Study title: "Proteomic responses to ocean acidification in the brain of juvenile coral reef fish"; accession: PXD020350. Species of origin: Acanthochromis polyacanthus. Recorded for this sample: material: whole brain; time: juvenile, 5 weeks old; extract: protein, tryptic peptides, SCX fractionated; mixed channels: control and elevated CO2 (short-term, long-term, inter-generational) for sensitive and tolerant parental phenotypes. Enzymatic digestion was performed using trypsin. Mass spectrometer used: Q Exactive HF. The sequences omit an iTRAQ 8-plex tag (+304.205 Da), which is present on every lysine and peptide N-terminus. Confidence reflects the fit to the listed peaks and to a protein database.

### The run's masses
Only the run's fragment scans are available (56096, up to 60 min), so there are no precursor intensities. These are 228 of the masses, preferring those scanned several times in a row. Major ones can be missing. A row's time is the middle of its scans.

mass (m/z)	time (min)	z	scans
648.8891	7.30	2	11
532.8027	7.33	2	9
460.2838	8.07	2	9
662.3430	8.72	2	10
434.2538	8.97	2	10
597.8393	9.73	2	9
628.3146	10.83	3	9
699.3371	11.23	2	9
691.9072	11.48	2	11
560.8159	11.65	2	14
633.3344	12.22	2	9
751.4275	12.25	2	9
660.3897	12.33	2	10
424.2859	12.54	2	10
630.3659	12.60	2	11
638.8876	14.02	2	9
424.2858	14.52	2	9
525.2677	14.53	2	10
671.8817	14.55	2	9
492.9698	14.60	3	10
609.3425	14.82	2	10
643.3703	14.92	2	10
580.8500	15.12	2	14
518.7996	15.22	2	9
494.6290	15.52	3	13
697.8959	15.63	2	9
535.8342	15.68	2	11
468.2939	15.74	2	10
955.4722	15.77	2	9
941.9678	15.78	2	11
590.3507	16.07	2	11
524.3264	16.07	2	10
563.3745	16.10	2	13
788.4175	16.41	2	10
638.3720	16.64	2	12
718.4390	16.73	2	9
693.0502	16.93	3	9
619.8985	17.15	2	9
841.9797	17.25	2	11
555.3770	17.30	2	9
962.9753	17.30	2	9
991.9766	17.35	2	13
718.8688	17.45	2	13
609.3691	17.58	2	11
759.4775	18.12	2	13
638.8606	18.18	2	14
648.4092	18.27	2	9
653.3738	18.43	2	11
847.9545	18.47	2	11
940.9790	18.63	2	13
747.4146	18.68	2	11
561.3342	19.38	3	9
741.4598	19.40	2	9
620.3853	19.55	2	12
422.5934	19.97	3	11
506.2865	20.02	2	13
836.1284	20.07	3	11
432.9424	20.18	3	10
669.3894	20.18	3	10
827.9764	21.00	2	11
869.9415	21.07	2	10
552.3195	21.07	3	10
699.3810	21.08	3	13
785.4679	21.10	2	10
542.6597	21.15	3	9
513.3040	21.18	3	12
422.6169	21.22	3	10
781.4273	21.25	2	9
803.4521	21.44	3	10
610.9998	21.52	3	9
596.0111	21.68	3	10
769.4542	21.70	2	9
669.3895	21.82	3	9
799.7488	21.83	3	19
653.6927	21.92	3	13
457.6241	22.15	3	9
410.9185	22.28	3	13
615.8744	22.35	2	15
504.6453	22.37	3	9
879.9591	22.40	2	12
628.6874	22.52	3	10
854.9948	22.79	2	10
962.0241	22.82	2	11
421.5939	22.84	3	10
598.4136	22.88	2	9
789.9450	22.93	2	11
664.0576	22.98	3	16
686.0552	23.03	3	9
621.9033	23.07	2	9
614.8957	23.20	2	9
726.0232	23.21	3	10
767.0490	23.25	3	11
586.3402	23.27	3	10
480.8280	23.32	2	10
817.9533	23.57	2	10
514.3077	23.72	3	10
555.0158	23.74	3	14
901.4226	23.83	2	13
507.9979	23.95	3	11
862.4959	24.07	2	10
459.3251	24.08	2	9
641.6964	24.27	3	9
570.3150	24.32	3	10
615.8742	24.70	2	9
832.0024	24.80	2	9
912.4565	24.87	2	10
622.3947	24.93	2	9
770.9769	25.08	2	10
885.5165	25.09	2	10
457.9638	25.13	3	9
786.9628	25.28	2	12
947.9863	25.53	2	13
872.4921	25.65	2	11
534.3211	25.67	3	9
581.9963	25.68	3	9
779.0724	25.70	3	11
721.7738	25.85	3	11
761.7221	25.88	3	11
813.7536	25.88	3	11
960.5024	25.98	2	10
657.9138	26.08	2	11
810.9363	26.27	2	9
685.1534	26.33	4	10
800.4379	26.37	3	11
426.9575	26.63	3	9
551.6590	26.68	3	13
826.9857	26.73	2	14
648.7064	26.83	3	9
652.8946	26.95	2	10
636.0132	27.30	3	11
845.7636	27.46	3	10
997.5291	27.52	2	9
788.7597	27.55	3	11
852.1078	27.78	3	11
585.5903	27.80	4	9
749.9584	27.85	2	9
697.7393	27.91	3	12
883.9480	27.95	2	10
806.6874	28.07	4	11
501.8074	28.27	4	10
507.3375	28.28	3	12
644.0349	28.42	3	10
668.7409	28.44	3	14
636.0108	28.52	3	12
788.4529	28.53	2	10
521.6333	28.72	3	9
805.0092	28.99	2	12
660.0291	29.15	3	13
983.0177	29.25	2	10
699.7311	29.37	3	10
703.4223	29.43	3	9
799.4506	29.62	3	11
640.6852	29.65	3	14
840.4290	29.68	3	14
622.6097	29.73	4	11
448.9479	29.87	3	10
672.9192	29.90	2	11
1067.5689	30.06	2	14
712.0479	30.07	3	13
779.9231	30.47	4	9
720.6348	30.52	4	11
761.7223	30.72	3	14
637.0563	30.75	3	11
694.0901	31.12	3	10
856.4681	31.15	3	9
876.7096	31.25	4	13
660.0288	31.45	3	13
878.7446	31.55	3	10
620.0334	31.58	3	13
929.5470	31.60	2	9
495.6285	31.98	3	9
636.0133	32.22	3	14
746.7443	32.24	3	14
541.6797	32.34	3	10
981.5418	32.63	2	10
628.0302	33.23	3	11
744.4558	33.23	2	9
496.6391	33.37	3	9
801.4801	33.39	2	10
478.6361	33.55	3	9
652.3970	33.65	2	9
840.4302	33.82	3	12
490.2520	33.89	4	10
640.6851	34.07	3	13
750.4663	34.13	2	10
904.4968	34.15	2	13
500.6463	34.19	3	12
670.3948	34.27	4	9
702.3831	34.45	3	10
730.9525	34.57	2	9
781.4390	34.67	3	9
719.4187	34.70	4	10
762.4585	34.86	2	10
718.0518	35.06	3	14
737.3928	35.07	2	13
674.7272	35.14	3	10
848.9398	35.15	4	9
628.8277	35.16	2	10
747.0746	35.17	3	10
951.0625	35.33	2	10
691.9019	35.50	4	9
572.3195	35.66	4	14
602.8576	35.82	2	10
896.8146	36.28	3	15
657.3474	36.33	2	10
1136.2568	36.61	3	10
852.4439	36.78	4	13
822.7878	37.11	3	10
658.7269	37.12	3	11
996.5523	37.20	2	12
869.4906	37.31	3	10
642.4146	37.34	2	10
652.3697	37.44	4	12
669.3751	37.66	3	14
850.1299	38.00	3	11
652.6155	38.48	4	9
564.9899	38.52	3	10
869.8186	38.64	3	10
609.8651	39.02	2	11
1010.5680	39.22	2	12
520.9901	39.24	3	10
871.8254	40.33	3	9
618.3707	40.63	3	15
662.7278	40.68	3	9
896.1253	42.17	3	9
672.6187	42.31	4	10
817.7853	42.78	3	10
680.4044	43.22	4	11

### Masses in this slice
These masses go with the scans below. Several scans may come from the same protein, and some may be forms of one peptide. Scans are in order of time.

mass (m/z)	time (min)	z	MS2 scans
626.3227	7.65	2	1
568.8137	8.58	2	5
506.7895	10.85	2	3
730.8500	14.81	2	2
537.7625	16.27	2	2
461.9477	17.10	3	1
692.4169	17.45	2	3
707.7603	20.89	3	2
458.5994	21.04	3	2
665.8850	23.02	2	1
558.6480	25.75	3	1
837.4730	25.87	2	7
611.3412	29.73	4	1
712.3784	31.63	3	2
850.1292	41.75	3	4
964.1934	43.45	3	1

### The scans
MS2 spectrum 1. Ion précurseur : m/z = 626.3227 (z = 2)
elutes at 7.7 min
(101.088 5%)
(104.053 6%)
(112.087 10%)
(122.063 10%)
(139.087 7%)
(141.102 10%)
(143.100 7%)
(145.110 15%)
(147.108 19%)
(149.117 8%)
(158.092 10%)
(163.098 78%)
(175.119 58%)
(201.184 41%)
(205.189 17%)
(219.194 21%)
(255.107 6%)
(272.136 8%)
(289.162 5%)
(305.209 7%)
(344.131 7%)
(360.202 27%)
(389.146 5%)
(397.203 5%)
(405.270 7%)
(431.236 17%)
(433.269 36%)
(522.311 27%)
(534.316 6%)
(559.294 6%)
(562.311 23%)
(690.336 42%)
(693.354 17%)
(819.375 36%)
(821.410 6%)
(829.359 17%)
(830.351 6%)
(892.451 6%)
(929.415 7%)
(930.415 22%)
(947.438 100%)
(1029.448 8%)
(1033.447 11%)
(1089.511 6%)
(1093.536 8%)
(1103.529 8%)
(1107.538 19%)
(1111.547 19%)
Fragment matches:
ion	m/z
y1 +R	175.12
y2 +N	289.16
y3 +A	360.20
y4 +A	431.24
y5 +Q	559.29
y6 +M	690.34
y7 +E	819.38
b1 +Q	433.27
b2 +E	562.31
b3 +M	693.35
b4 +Q	821.41
b5 +A	892.45
y1-NH3	158.09
y2-NH3	272.14
a1	405.27
a2	534.32
internal EMQ	389.15
immonium M	104.05
immonium R-NH3	112.09
Likeliest peptide: QEMQAANR [99%]
Protein: Heterogeneous nuclear ribonucleoprotein A0 (A0A3Q1G381)

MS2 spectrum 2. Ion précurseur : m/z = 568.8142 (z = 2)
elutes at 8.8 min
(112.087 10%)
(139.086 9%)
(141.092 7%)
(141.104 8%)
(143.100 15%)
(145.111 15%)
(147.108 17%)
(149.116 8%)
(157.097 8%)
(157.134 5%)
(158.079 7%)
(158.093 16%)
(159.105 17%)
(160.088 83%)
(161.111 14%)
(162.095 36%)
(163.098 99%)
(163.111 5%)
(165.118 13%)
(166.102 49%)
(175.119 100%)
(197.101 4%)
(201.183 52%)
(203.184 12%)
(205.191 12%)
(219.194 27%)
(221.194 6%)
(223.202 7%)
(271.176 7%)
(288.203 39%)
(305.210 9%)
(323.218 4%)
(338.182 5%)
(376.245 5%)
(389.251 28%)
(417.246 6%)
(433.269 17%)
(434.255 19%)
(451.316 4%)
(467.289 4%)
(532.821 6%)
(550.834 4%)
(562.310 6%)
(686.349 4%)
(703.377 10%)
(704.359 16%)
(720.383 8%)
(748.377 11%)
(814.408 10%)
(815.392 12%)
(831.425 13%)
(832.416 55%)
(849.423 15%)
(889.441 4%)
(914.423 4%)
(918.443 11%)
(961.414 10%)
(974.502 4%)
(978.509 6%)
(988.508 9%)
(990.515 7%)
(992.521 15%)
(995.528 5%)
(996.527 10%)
Fragment matches:
ion	m/z
y1 +R	175.12
y2 +I	288.20
y3 +T	389.25
y6 +QAD	703.38
b1 +E	434.26
b2 +Q	562.31
b4 +AD	748.38
b5 +T	849.42
y1-NH3	158.09
y2-NH3	271.18
y6-NH3	686.35
a4	720.38
immonium R-NH3	112.09
cleaved tag	305.21
Likeliest peptide: EQADTIR [98%]
Protein: DnaJ (Hsp40) homolog, subfamily C, member 27 (A0A3Q1FGY2)

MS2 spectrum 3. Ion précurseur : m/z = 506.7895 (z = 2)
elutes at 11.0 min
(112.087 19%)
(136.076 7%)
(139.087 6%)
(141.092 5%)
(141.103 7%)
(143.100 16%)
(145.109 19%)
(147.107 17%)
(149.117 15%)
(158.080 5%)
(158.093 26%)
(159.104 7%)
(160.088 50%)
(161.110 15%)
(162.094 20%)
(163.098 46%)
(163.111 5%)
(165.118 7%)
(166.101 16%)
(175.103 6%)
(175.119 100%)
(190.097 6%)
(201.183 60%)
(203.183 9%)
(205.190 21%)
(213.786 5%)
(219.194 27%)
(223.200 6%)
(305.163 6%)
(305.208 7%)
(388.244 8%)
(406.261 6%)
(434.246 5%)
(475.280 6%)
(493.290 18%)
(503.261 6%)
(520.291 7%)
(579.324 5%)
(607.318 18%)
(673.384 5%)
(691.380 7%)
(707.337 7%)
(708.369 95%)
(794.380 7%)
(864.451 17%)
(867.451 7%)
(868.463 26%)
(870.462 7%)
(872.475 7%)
Fragment matches: no ion series assigned
Likeliest peptide: none found

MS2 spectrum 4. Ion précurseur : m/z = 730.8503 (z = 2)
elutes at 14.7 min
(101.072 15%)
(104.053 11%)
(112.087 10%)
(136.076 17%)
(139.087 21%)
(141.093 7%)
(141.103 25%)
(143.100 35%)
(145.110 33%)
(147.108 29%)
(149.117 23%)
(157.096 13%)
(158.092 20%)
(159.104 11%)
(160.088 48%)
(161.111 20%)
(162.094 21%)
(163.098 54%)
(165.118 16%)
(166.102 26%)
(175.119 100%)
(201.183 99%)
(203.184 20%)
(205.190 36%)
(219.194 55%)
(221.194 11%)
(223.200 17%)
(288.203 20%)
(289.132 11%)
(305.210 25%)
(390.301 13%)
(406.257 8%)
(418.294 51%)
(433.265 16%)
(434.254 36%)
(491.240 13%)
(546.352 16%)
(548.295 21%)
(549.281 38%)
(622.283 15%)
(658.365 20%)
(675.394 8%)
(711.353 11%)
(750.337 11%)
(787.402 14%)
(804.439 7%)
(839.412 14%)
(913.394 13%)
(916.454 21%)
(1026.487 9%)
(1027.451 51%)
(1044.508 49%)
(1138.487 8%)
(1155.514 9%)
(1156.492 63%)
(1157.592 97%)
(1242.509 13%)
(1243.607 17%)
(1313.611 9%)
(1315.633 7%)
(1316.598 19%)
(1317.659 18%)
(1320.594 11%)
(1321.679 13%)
Fragment matches:
ion	m/z
y1 +R	175.12
y4 +GQM	491.24
y5 +M	622.28
y6 +Q	750.34
y7 +Y	913.39
y8 +N	1027.45
b1 +E	434.25
b2 +N	548.30
b3 +Y	711.35
b4 +Q	839.41
y1-NH3	158.09
y2-NH3	289.13
a1	406.26
immonium Q	101.07
immonium M	104.05
immonium R-NH3	112.09
immonium Y	136.08
cleaved tag	305.21
Likeliest peptide: ENYQMGQMR [99%]
Protein: Disintegrin and metalloproteinase domain-containing protein 10 (A0A3Q1GE57)
Probably mixed in: LQEENQQLR, charge 2, m/z 731.40; its peaks: y2 288.20, b2 546.35, y5 658.37, b3 675.39, y6 787.40, b4 804.44, y8 1044.51

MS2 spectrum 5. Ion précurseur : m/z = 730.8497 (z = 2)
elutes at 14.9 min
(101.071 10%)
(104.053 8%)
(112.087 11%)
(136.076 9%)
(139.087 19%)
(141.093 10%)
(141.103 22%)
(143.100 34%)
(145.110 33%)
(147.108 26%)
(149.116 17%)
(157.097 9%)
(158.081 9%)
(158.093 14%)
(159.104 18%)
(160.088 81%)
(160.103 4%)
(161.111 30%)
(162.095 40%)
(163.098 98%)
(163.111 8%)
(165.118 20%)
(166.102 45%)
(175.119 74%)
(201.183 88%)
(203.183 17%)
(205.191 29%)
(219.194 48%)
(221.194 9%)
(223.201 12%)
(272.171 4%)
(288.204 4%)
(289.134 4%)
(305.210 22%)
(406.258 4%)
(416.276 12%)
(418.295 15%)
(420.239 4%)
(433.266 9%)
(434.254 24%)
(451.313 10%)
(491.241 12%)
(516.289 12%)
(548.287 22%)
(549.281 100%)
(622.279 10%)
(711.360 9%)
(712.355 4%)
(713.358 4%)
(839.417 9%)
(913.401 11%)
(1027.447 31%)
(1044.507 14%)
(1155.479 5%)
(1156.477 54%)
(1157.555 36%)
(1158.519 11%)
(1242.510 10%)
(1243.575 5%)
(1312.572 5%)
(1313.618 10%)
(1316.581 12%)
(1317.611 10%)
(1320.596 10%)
The same precursor as scan 4 and at about the same time. Shared peaks include that scan's b1, b3, b4, y1, y4, y5, y7 and y8.
Fragment matches:
ion	m/z
y1 +R	175.12
y4 +GQM	491.24
y5 +M	622.28
y7 +YQ	913.40
y8 +N	1027.45
b1 +E	434.25
b3 +NY	711.36
b4 +Q	839.42
y1-NH3	158.09
y2-NH3	289.13
a1	406.26
immonium Q	101.07
immonium M	104.05
immonium R-NH3	112.09
immonium Y	136.08
cleaved tag	305.21
Likeliest peptide: ENYQMGQMR [99%]
Protein: Disintegrin and metalloproteinase domain-containing protein 10 (A0A3Q1GE57)

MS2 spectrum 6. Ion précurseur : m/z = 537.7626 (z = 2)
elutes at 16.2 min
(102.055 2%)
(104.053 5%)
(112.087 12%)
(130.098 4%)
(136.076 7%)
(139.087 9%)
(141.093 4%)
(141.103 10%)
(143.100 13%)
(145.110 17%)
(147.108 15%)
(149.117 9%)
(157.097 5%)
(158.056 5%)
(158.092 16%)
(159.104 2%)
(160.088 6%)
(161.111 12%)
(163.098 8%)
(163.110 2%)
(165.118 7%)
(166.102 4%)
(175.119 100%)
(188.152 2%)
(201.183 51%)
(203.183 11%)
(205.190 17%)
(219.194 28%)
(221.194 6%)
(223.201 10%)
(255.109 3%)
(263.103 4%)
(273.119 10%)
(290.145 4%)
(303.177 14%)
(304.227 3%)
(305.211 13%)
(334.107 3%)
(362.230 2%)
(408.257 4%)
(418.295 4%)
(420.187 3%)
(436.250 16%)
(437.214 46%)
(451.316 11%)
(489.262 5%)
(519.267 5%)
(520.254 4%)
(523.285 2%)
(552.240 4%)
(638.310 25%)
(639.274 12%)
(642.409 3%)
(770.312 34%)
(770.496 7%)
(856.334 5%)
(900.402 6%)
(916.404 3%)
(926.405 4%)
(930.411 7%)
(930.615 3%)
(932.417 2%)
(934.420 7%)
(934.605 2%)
Fragment matches: no ion series assigned
Likeliest peptide: no peptide assigned

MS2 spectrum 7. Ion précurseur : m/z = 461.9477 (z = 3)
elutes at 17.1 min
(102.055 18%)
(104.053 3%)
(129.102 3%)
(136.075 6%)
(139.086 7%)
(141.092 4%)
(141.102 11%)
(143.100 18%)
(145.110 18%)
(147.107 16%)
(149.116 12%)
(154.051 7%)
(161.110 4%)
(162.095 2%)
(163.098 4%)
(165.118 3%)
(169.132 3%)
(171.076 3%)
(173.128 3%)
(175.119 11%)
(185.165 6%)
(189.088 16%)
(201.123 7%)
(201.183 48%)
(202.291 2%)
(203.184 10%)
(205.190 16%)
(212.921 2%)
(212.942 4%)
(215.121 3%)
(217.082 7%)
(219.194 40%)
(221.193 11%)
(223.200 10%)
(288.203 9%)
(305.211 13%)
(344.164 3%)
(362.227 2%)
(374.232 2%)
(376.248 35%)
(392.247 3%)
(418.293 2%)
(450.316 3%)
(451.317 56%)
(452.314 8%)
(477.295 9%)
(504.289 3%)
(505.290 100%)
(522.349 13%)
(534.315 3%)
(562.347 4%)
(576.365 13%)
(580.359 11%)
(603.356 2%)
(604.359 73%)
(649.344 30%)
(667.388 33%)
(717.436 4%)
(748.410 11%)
Fragment matches:
ion	m/z
y1 +K	451.32
y2 +E	580.36
y3 +S	667.39
b1 +A	376.25
b2 +E	505.29
b3 +V	604.36
b4 +I	717.44
y2-H2O	562.35
a2	477.30
a3	576.37
internal IS-CO	173.13
internal SE-CO	189.09
internal IS	201.12
internal SE	217.08
immonium E	102.06
cleaved tag	305.21
Likeliest peptide: AEVISEK [98%]
Protein: Heterogeneous nuclear ribonucleoprotein A0 (A0A3Q1G381)

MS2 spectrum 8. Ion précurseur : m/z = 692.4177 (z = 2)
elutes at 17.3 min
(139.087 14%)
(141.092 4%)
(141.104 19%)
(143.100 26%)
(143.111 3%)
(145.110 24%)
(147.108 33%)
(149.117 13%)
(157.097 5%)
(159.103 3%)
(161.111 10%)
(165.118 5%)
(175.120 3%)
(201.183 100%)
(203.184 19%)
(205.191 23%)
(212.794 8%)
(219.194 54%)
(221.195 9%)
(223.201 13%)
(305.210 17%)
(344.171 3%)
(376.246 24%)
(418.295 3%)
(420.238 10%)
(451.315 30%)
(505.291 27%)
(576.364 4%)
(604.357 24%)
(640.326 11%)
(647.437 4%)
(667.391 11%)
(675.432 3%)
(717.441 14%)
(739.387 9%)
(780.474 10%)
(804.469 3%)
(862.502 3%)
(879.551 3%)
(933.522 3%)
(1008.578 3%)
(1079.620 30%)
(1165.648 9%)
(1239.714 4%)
Same neutral mass as scan 7, at another charge and at about the same time. Recurring here: that scan's b1, b2, b3, b4, y1 and y3.
Fragment matches:
ion	m/z
y1 +K	451.32
y3 +SE	667.39
y4 +I	780.47
y5 +V	879.55
y6 +E	1008.58
b1 +A	376.25
b2 +E	505.29
b3 +V	604.36
b4 +I	717.44
b5 +S	804.47
b6 +E	933.52
y5-NH3	862.50
a3	576.36
cleaved tag	305.21
Likeliest peptide: AEVISEK [99%]
Protein: Heterogeneous nuclear ribonucleoprotein A0 (A0A3Q1G381)

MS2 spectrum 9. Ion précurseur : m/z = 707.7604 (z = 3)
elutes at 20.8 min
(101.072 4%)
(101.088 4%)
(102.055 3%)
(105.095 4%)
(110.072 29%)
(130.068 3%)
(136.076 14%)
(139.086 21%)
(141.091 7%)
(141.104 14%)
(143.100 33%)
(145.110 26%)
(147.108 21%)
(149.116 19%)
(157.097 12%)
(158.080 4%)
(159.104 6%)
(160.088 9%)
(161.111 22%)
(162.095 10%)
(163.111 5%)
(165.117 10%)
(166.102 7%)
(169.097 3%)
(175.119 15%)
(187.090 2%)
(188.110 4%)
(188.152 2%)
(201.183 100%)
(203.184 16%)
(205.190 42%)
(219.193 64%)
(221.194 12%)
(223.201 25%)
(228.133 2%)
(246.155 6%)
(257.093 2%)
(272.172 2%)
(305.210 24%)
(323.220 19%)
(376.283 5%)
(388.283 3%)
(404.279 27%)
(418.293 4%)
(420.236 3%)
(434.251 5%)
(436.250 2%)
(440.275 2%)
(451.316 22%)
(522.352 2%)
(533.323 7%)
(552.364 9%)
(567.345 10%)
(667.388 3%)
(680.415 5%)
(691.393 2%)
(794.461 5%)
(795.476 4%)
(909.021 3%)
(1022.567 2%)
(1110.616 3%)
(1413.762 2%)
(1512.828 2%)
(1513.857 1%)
Fragment matches:
ion	m/z
y1 +K	451.32
y2 +T	552.36
y3 +D	667.39
b1 +V	404.28
b2 +Y	567.35
b3 +I	680.42
b4 +N	794.46
b6 +LD	1022.57
a1	376.28
immonium Y	136.08
cleaved tag	305.21
Likeliest peptide: VYINLDKDTK [90%]
Protein: NADH dehydrogenase [ubiquinone] iron-sulfur protein 6, mitochondrial (A0A3Q1G130)

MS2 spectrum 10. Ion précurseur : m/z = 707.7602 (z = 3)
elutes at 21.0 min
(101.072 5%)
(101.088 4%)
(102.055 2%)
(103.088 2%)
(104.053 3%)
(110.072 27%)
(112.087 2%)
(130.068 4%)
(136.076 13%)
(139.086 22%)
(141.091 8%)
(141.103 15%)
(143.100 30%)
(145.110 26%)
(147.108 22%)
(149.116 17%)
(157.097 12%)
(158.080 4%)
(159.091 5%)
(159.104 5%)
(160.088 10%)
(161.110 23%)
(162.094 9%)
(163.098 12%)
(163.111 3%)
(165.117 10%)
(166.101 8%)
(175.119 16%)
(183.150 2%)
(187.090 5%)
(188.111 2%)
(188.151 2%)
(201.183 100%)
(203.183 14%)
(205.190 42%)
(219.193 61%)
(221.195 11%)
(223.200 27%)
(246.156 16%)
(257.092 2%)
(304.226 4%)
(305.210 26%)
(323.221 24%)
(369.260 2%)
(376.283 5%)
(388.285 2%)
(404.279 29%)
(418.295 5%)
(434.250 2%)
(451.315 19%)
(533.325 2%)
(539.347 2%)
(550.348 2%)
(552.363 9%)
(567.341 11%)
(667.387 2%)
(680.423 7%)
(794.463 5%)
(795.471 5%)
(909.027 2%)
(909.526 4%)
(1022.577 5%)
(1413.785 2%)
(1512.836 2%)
Same precursor as scan 9 and at about the same time. Recurring here: that scan's b1, b2, b3, b4, b6, y1, y2 and y3.
Fragment matches:
ion	m/z
y1 +K	451.32
y2 +T	552.36
y3 +D	667.39
y4²⁺ +K	550.35
b1 +V	404.28
b2 +Y	567.34
b3 +I	680.42
b4 +N	794.46
b6 +LD	1022.58
a1	376.28
a2	539.35
immonium Y	136.08
cleaved tag	305.21
Likeliest peptide: VYINLDKDTK [90%]
Protein: NADH dehydrogenase [ubiquinone] iron-sulfur protein 6, mitochondrial (A0A3Q1G130)

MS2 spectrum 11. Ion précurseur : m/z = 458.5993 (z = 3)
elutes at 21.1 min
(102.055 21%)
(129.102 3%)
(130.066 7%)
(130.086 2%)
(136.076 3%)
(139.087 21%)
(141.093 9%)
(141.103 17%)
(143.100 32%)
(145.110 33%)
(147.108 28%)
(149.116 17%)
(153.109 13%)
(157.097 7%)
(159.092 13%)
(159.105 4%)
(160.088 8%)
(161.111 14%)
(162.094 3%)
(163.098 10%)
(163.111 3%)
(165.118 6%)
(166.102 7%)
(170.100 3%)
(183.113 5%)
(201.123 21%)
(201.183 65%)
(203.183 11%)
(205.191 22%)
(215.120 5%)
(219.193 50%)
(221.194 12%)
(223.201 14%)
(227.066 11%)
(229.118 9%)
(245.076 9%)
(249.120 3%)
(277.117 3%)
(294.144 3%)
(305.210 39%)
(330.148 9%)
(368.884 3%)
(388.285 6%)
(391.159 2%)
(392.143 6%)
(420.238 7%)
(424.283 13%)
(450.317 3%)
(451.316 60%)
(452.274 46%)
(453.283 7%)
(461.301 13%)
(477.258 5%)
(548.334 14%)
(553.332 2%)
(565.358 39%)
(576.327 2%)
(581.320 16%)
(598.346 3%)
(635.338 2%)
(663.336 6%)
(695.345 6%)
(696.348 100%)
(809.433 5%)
Fragment matches: no ion series assigned
Likeliest peptide: not identified

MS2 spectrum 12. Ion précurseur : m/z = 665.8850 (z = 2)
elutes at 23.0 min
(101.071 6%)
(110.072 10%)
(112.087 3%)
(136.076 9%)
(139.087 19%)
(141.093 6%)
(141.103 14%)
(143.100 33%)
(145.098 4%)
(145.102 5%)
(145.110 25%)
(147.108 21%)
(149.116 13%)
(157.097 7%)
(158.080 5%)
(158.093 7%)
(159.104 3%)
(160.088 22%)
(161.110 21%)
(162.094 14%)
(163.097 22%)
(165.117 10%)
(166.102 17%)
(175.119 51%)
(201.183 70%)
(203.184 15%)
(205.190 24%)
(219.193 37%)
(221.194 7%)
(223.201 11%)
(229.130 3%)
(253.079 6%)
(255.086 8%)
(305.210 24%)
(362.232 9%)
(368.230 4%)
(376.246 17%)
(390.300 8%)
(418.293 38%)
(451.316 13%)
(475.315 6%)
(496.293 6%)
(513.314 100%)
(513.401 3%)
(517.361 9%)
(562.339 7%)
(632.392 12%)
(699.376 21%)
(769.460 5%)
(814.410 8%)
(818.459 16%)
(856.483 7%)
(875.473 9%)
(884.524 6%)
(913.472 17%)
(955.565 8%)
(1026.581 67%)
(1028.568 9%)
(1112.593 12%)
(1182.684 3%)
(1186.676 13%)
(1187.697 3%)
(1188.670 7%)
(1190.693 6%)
Fragment matches:
ion	m/z
y1 +R	175.12
y5	513.31
y7 +AD	699.38
y8 +D	814.41
y9 +V	913.47
b1 +L	418.29
b2 +V	517.36
b3 +D	632.39
b5 +AD	818.46
b6 +G	875.47
y1-NH3	158.09
y2-NH3	229.13
y5-NH3	496.29
a1	390.30
immonium R-NH3	112.09
cleaved tag	305.21
Likeliest peptide: LVDADGPLAR [99%]
Protein: Disintegrin and metalloproteinase domain-containing protein 10 (A0A3Q1GE57)

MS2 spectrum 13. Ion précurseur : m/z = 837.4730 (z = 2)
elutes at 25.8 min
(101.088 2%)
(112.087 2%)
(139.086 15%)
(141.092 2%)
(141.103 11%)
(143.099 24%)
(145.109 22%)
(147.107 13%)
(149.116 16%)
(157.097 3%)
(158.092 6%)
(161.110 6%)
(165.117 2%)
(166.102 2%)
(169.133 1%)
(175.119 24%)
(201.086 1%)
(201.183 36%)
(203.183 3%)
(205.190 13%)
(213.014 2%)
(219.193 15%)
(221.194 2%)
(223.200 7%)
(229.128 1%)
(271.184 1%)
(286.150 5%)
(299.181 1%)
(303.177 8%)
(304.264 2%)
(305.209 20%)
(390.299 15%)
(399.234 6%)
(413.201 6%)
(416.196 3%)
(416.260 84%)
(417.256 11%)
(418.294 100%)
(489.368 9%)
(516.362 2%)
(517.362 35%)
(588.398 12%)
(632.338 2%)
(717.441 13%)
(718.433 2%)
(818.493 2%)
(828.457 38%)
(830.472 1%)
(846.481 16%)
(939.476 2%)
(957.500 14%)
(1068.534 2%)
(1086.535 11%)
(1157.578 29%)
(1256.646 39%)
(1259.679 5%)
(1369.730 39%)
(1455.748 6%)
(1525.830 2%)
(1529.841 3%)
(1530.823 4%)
Fragment matches:
ion	m/z
y1 +R	175.12
y3 +GA	303.18
y4 +I	416.26
y6 +TD	632.34
y8 +PV	828.46
y9 +E	957.50
y10 +E	1086.54
y11 +A	1157.58
y12 +V	1256.65
b1 +L	418.29
b2 +V	517.36
b3 +A	588.40
b4 +E	717.44
b5 +E	846.48
y1-NH3	158.09
y2-NH3	229.13
y3-NH3	286.15
y4-NH3	399.23
y9-H2O	939.48
y10-H2O	1068.53
a1	390.30
a2	489.37
a5	818.49
internal AE	201.09
internal PVTD	413.20
immonium R-NH3	112.09
Likeliest peptide: LVAEEPVTDIGAR [99%]
Protein: NADH dehydrogenase [ubiquinone] iron-sulfur protein 6, mitochondrial (A0A3Q1G130)

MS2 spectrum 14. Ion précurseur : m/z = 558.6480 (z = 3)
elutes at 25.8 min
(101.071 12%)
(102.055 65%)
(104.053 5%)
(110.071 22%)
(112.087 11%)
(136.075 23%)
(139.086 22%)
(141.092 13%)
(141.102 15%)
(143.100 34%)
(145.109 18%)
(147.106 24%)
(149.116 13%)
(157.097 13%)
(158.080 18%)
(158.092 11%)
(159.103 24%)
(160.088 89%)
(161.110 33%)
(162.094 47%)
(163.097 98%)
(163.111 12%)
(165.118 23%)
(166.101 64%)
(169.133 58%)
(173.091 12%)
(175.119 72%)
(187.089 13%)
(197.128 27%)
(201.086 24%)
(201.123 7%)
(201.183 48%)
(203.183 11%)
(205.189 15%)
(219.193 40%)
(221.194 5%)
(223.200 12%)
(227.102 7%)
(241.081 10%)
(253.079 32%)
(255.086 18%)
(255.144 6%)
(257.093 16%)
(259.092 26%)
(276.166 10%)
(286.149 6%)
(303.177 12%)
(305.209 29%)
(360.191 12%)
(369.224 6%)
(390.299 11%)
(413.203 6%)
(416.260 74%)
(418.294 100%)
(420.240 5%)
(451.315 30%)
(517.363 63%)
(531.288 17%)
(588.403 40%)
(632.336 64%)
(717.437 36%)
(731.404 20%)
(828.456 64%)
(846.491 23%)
The same neutral mass as scan 13, in a different charge state and at about the same time. The peaks in common include that scan's b3, b4, b5, y1, y3, y4, y6 and y8.
Fragment matches:
ion	m/z
y1 +R	175.12
y3 +GA	303.18
y4 +I	416.26
y5 +D	531.29
y6 +T	632.34
y7 +V	731.40
y8 +P	828.46
b1 +L	418.29
b2 +V	517.36
b3 +A	588.40
b4 +E	717.44
b5 +E	846.49
y1-NH3	158.09
y3-NH3	286.15
a1	390.30
internal PVTD	413.20
immonium E	102.06
immonium R-NH3	112.09
Likeliest peptide: LVAEEPVTDIGAR [99%]
Protein: NADH dehydrogenase [ubiquinone] iron-sulfur protein 6, mitochondrial (A0A3Q1G130)

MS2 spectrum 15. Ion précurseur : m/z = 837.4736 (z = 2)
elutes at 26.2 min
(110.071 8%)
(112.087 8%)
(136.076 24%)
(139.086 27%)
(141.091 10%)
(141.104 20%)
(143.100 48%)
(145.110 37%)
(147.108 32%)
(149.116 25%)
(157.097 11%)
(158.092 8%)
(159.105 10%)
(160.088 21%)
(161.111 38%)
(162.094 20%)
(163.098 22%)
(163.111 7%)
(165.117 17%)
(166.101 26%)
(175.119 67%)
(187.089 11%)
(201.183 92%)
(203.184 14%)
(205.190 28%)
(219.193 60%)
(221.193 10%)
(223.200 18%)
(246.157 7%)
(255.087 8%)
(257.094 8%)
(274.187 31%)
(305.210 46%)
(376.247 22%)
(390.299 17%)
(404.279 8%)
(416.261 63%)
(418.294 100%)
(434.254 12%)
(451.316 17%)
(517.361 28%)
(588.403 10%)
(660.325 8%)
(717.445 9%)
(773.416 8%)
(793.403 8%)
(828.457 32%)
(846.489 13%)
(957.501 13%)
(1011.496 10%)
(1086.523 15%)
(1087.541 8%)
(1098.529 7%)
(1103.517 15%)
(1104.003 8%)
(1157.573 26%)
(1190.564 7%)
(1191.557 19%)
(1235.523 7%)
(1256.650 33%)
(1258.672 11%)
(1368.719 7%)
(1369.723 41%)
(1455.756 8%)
The same precursor as scan 13 and at about the same time. The peaks in common include that scan's b4, b5, y1, y4, y8, y9, y11 and y12.
Fragment matches:
ion	m/z
y1 +R	175.12
y2 +A	246.16
y4 +IG	416.26
y8	828.46
y9 +E	957.50
y11 +AE	1157.57
y12 +V	1256.65
b1 +L	418.29
b2 +V	517.36
b3 +A	588.40
b4 +E	717.45
b5 +E	846.49
b9	1258.67
y1-NH3	158.09
a1	390.30
immonium R-NH3	112.09
cleaved tag	305.21
Likeliest peptide: LVAEEPVTDIGAR [99%]
Protein: NADH dehydrogenase [ubiquinone] iron-sulfur protein 6, mitochondrial (A0A3Q1G130)

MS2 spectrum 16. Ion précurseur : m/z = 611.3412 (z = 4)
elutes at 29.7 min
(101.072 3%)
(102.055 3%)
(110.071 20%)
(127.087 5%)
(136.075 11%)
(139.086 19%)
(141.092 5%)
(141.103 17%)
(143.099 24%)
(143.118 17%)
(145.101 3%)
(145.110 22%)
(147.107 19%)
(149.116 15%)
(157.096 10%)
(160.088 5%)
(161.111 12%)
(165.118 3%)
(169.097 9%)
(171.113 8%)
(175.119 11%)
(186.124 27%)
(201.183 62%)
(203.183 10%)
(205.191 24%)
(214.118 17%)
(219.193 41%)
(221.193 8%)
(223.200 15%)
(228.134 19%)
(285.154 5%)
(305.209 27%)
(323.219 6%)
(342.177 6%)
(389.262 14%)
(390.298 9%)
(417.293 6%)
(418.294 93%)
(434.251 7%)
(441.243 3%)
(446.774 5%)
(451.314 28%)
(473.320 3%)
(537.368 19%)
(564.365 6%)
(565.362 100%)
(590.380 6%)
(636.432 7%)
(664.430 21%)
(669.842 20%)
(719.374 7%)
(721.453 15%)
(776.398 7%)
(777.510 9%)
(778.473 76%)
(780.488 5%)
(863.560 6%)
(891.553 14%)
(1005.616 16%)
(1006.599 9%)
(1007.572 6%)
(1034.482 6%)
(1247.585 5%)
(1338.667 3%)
Fragment matches:
ion	m/z
y1 +K	451.31
y4 +GLR	777.51
y4²⁺	389.26
y5²⁺ +D	446.77
y6 +D	1007.57
y9 +DTD	1338.67
y9²⁺	669.84
y10²⁺ +V	719.37
y11²⁺ +N	776.40
b1 +L	418.29
b2 +F	565.36
b3 +V	664.43
b4 +G	721.45
b5 +G	778.47
b6 +L	891.55
b7 +N	1005.62
y2-NH3	590.38
a1	390.30
a2	537.37
a3	636.43
a6	863.56
internal GL-CO	143.12
internal VG	157.10
internal GL	171.11
internal NV-CO	186.12
internal NV	214.12
internal LN	228.13
internal GLN	285.15
internal GGLN	342.18
cleaved tag	305.21
Likeliest peptide: LFVGGLNVDTDDDGLRK [99%]
Protein: Heterogeneous nuclear ribonucleoprotein A0 (A0A3Q1G381)

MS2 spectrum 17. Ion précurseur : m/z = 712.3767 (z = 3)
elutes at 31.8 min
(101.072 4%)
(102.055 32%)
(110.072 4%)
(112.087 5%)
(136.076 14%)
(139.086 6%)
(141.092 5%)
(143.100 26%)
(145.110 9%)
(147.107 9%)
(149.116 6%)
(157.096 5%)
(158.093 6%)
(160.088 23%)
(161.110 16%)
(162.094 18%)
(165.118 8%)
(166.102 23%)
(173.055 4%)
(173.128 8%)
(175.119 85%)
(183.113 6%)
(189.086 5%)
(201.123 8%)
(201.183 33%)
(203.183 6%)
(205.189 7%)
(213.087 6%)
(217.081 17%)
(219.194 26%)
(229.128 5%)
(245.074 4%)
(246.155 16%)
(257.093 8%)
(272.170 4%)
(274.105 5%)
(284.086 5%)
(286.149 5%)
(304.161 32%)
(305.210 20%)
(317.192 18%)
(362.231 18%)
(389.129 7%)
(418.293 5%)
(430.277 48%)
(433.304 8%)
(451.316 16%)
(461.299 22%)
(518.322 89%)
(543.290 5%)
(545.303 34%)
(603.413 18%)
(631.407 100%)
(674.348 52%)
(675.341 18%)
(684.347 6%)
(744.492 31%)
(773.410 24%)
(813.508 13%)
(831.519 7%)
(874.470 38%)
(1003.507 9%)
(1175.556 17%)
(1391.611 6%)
Fragment matches: no ion series assigned
Likeliest peptide: unassigned

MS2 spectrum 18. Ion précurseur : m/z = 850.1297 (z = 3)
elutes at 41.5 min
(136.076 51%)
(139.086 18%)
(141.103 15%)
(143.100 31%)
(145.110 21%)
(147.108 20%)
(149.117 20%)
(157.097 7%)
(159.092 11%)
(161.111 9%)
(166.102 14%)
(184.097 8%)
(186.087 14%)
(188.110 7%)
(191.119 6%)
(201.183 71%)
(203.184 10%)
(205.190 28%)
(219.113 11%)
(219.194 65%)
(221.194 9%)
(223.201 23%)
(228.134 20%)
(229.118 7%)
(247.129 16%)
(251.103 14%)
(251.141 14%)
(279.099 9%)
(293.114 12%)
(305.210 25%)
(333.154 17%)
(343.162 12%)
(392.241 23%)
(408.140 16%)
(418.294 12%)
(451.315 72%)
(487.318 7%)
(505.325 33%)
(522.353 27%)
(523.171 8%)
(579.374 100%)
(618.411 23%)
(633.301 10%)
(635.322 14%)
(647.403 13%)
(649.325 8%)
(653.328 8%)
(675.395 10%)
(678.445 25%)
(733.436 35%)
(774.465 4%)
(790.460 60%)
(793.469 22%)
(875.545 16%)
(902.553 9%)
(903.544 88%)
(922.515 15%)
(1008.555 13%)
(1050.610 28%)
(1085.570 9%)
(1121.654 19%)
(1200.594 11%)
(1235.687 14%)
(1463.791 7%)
Fragment matches: no ion series assigned
Likeliest peptide: none found

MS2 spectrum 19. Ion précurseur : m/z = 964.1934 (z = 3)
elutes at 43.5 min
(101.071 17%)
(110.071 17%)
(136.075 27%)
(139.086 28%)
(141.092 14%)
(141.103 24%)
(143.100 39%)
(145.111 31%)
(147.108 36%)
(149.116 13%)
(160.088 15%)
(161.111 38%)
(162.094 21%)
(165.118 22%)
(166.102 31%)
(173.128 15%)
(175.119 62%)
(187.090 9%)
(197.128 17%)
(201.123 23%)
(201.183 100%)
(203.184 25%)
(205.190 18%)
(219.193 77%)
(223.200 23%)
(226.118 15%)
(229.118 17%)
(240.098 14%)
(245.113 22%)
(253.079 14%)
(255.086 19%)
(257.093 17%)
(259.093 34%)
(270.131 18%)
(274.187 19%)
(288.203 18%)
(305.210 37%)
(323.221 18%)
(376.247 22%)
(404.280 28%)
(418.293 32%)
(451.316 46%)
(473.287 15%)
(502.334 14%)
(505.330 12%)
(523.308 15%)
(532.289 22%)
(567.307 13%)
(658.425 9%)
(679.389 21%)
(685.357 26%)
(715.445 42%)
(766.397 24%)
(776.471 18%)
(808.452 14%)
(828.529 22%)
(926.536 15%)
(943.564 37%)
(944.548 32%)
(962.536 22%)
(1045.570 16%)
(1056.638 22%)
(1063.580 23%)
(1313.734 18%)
Fragment matches: no ion series assigned
Likeliest peptide: unknown

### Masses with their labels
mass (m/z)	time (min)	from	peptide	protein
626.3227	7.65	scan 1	QEMQAANR	Heterogeneous nuclear ribonucleoprotein A0 (A0A3Q1G381)
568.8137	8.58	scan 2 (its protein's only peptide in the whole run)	EQADTIR	DnaJ (Hsp40) homolog, subfamily C, member 27 (A0A3Q1FGY2) (rests on one peptide)
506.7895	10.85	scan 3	not assigned	-
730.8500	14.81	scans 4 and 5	ENYQMGQMR	Disintegrin and metalloproteinase domain-containing protein 10 (A0A3Q1GE57)
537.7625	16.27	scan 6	not assigned	-
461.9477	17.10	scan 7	AEVISEK	Heterogeneous nuclear ribonucleoprotein A0 (A0A3Q1G381)
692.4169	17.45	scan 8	AEVISEK	Heterogeneous nuclear ribonucleoprotein A0 (A0A3Q1G381)
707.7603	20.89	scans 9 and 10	VYINLDKDTK	NADH dehydrogenase [ubiquinone] iron-sulfur protein 6, mitochondrial (A0A3Q1G130)
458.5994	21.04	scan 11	not assigned	-
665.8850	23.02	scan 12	LVDADGPLAR	Disintegrin and metalloproteinase domain-containing protein 10 (A0A3Q1GE57)
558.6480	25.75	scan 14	LVAEEPVTDIGAR	NADH dehydrogenase [ubiquinone] iron-sulfur protein 6, mitochondrial (A0A3Q1G130)
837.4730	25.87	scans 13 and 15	LVAEEPVTDIGAR	NADH dehydrogenase [ubiquinone] iron-sulfur protein 6, mitochondrial (A0A3Q1G130)
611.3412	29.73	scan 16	LFVGGLNVDTDDDGLRK	Heterogeneous nuclear ribonucleoprotein A0 (A0A3Q1G381)
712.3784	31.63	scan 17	not assigned	-
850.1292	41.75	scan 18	not assigned	-
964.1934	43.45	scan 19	not assigned	-

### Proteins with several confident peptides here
- Scans 1, 7, 8 and 16: 3 peptides of Heterogeneous nuclear ribonucleoprotein A0 (A0A3Q1G381). These scans cover residues 8-24, 126-132 and 176-183 of its 288 residues.
- Scans 4, 5 and 12: 2 peptides of Disintegrin and metalloproteinase domain-containing protein 10 (A0A3Q1GE57). These scans cover residues 651-660 and 783-791 of its 792 residues.
- Scans 9, 10, 13, 14 and 15: 2 peptides of NADH dehydrogenase [ubiquinone] iron-sulfur protein 6, mitochondrial (A0A3Q1G130). These scans cover residues 87-99 and 115-124 of its 141 residues.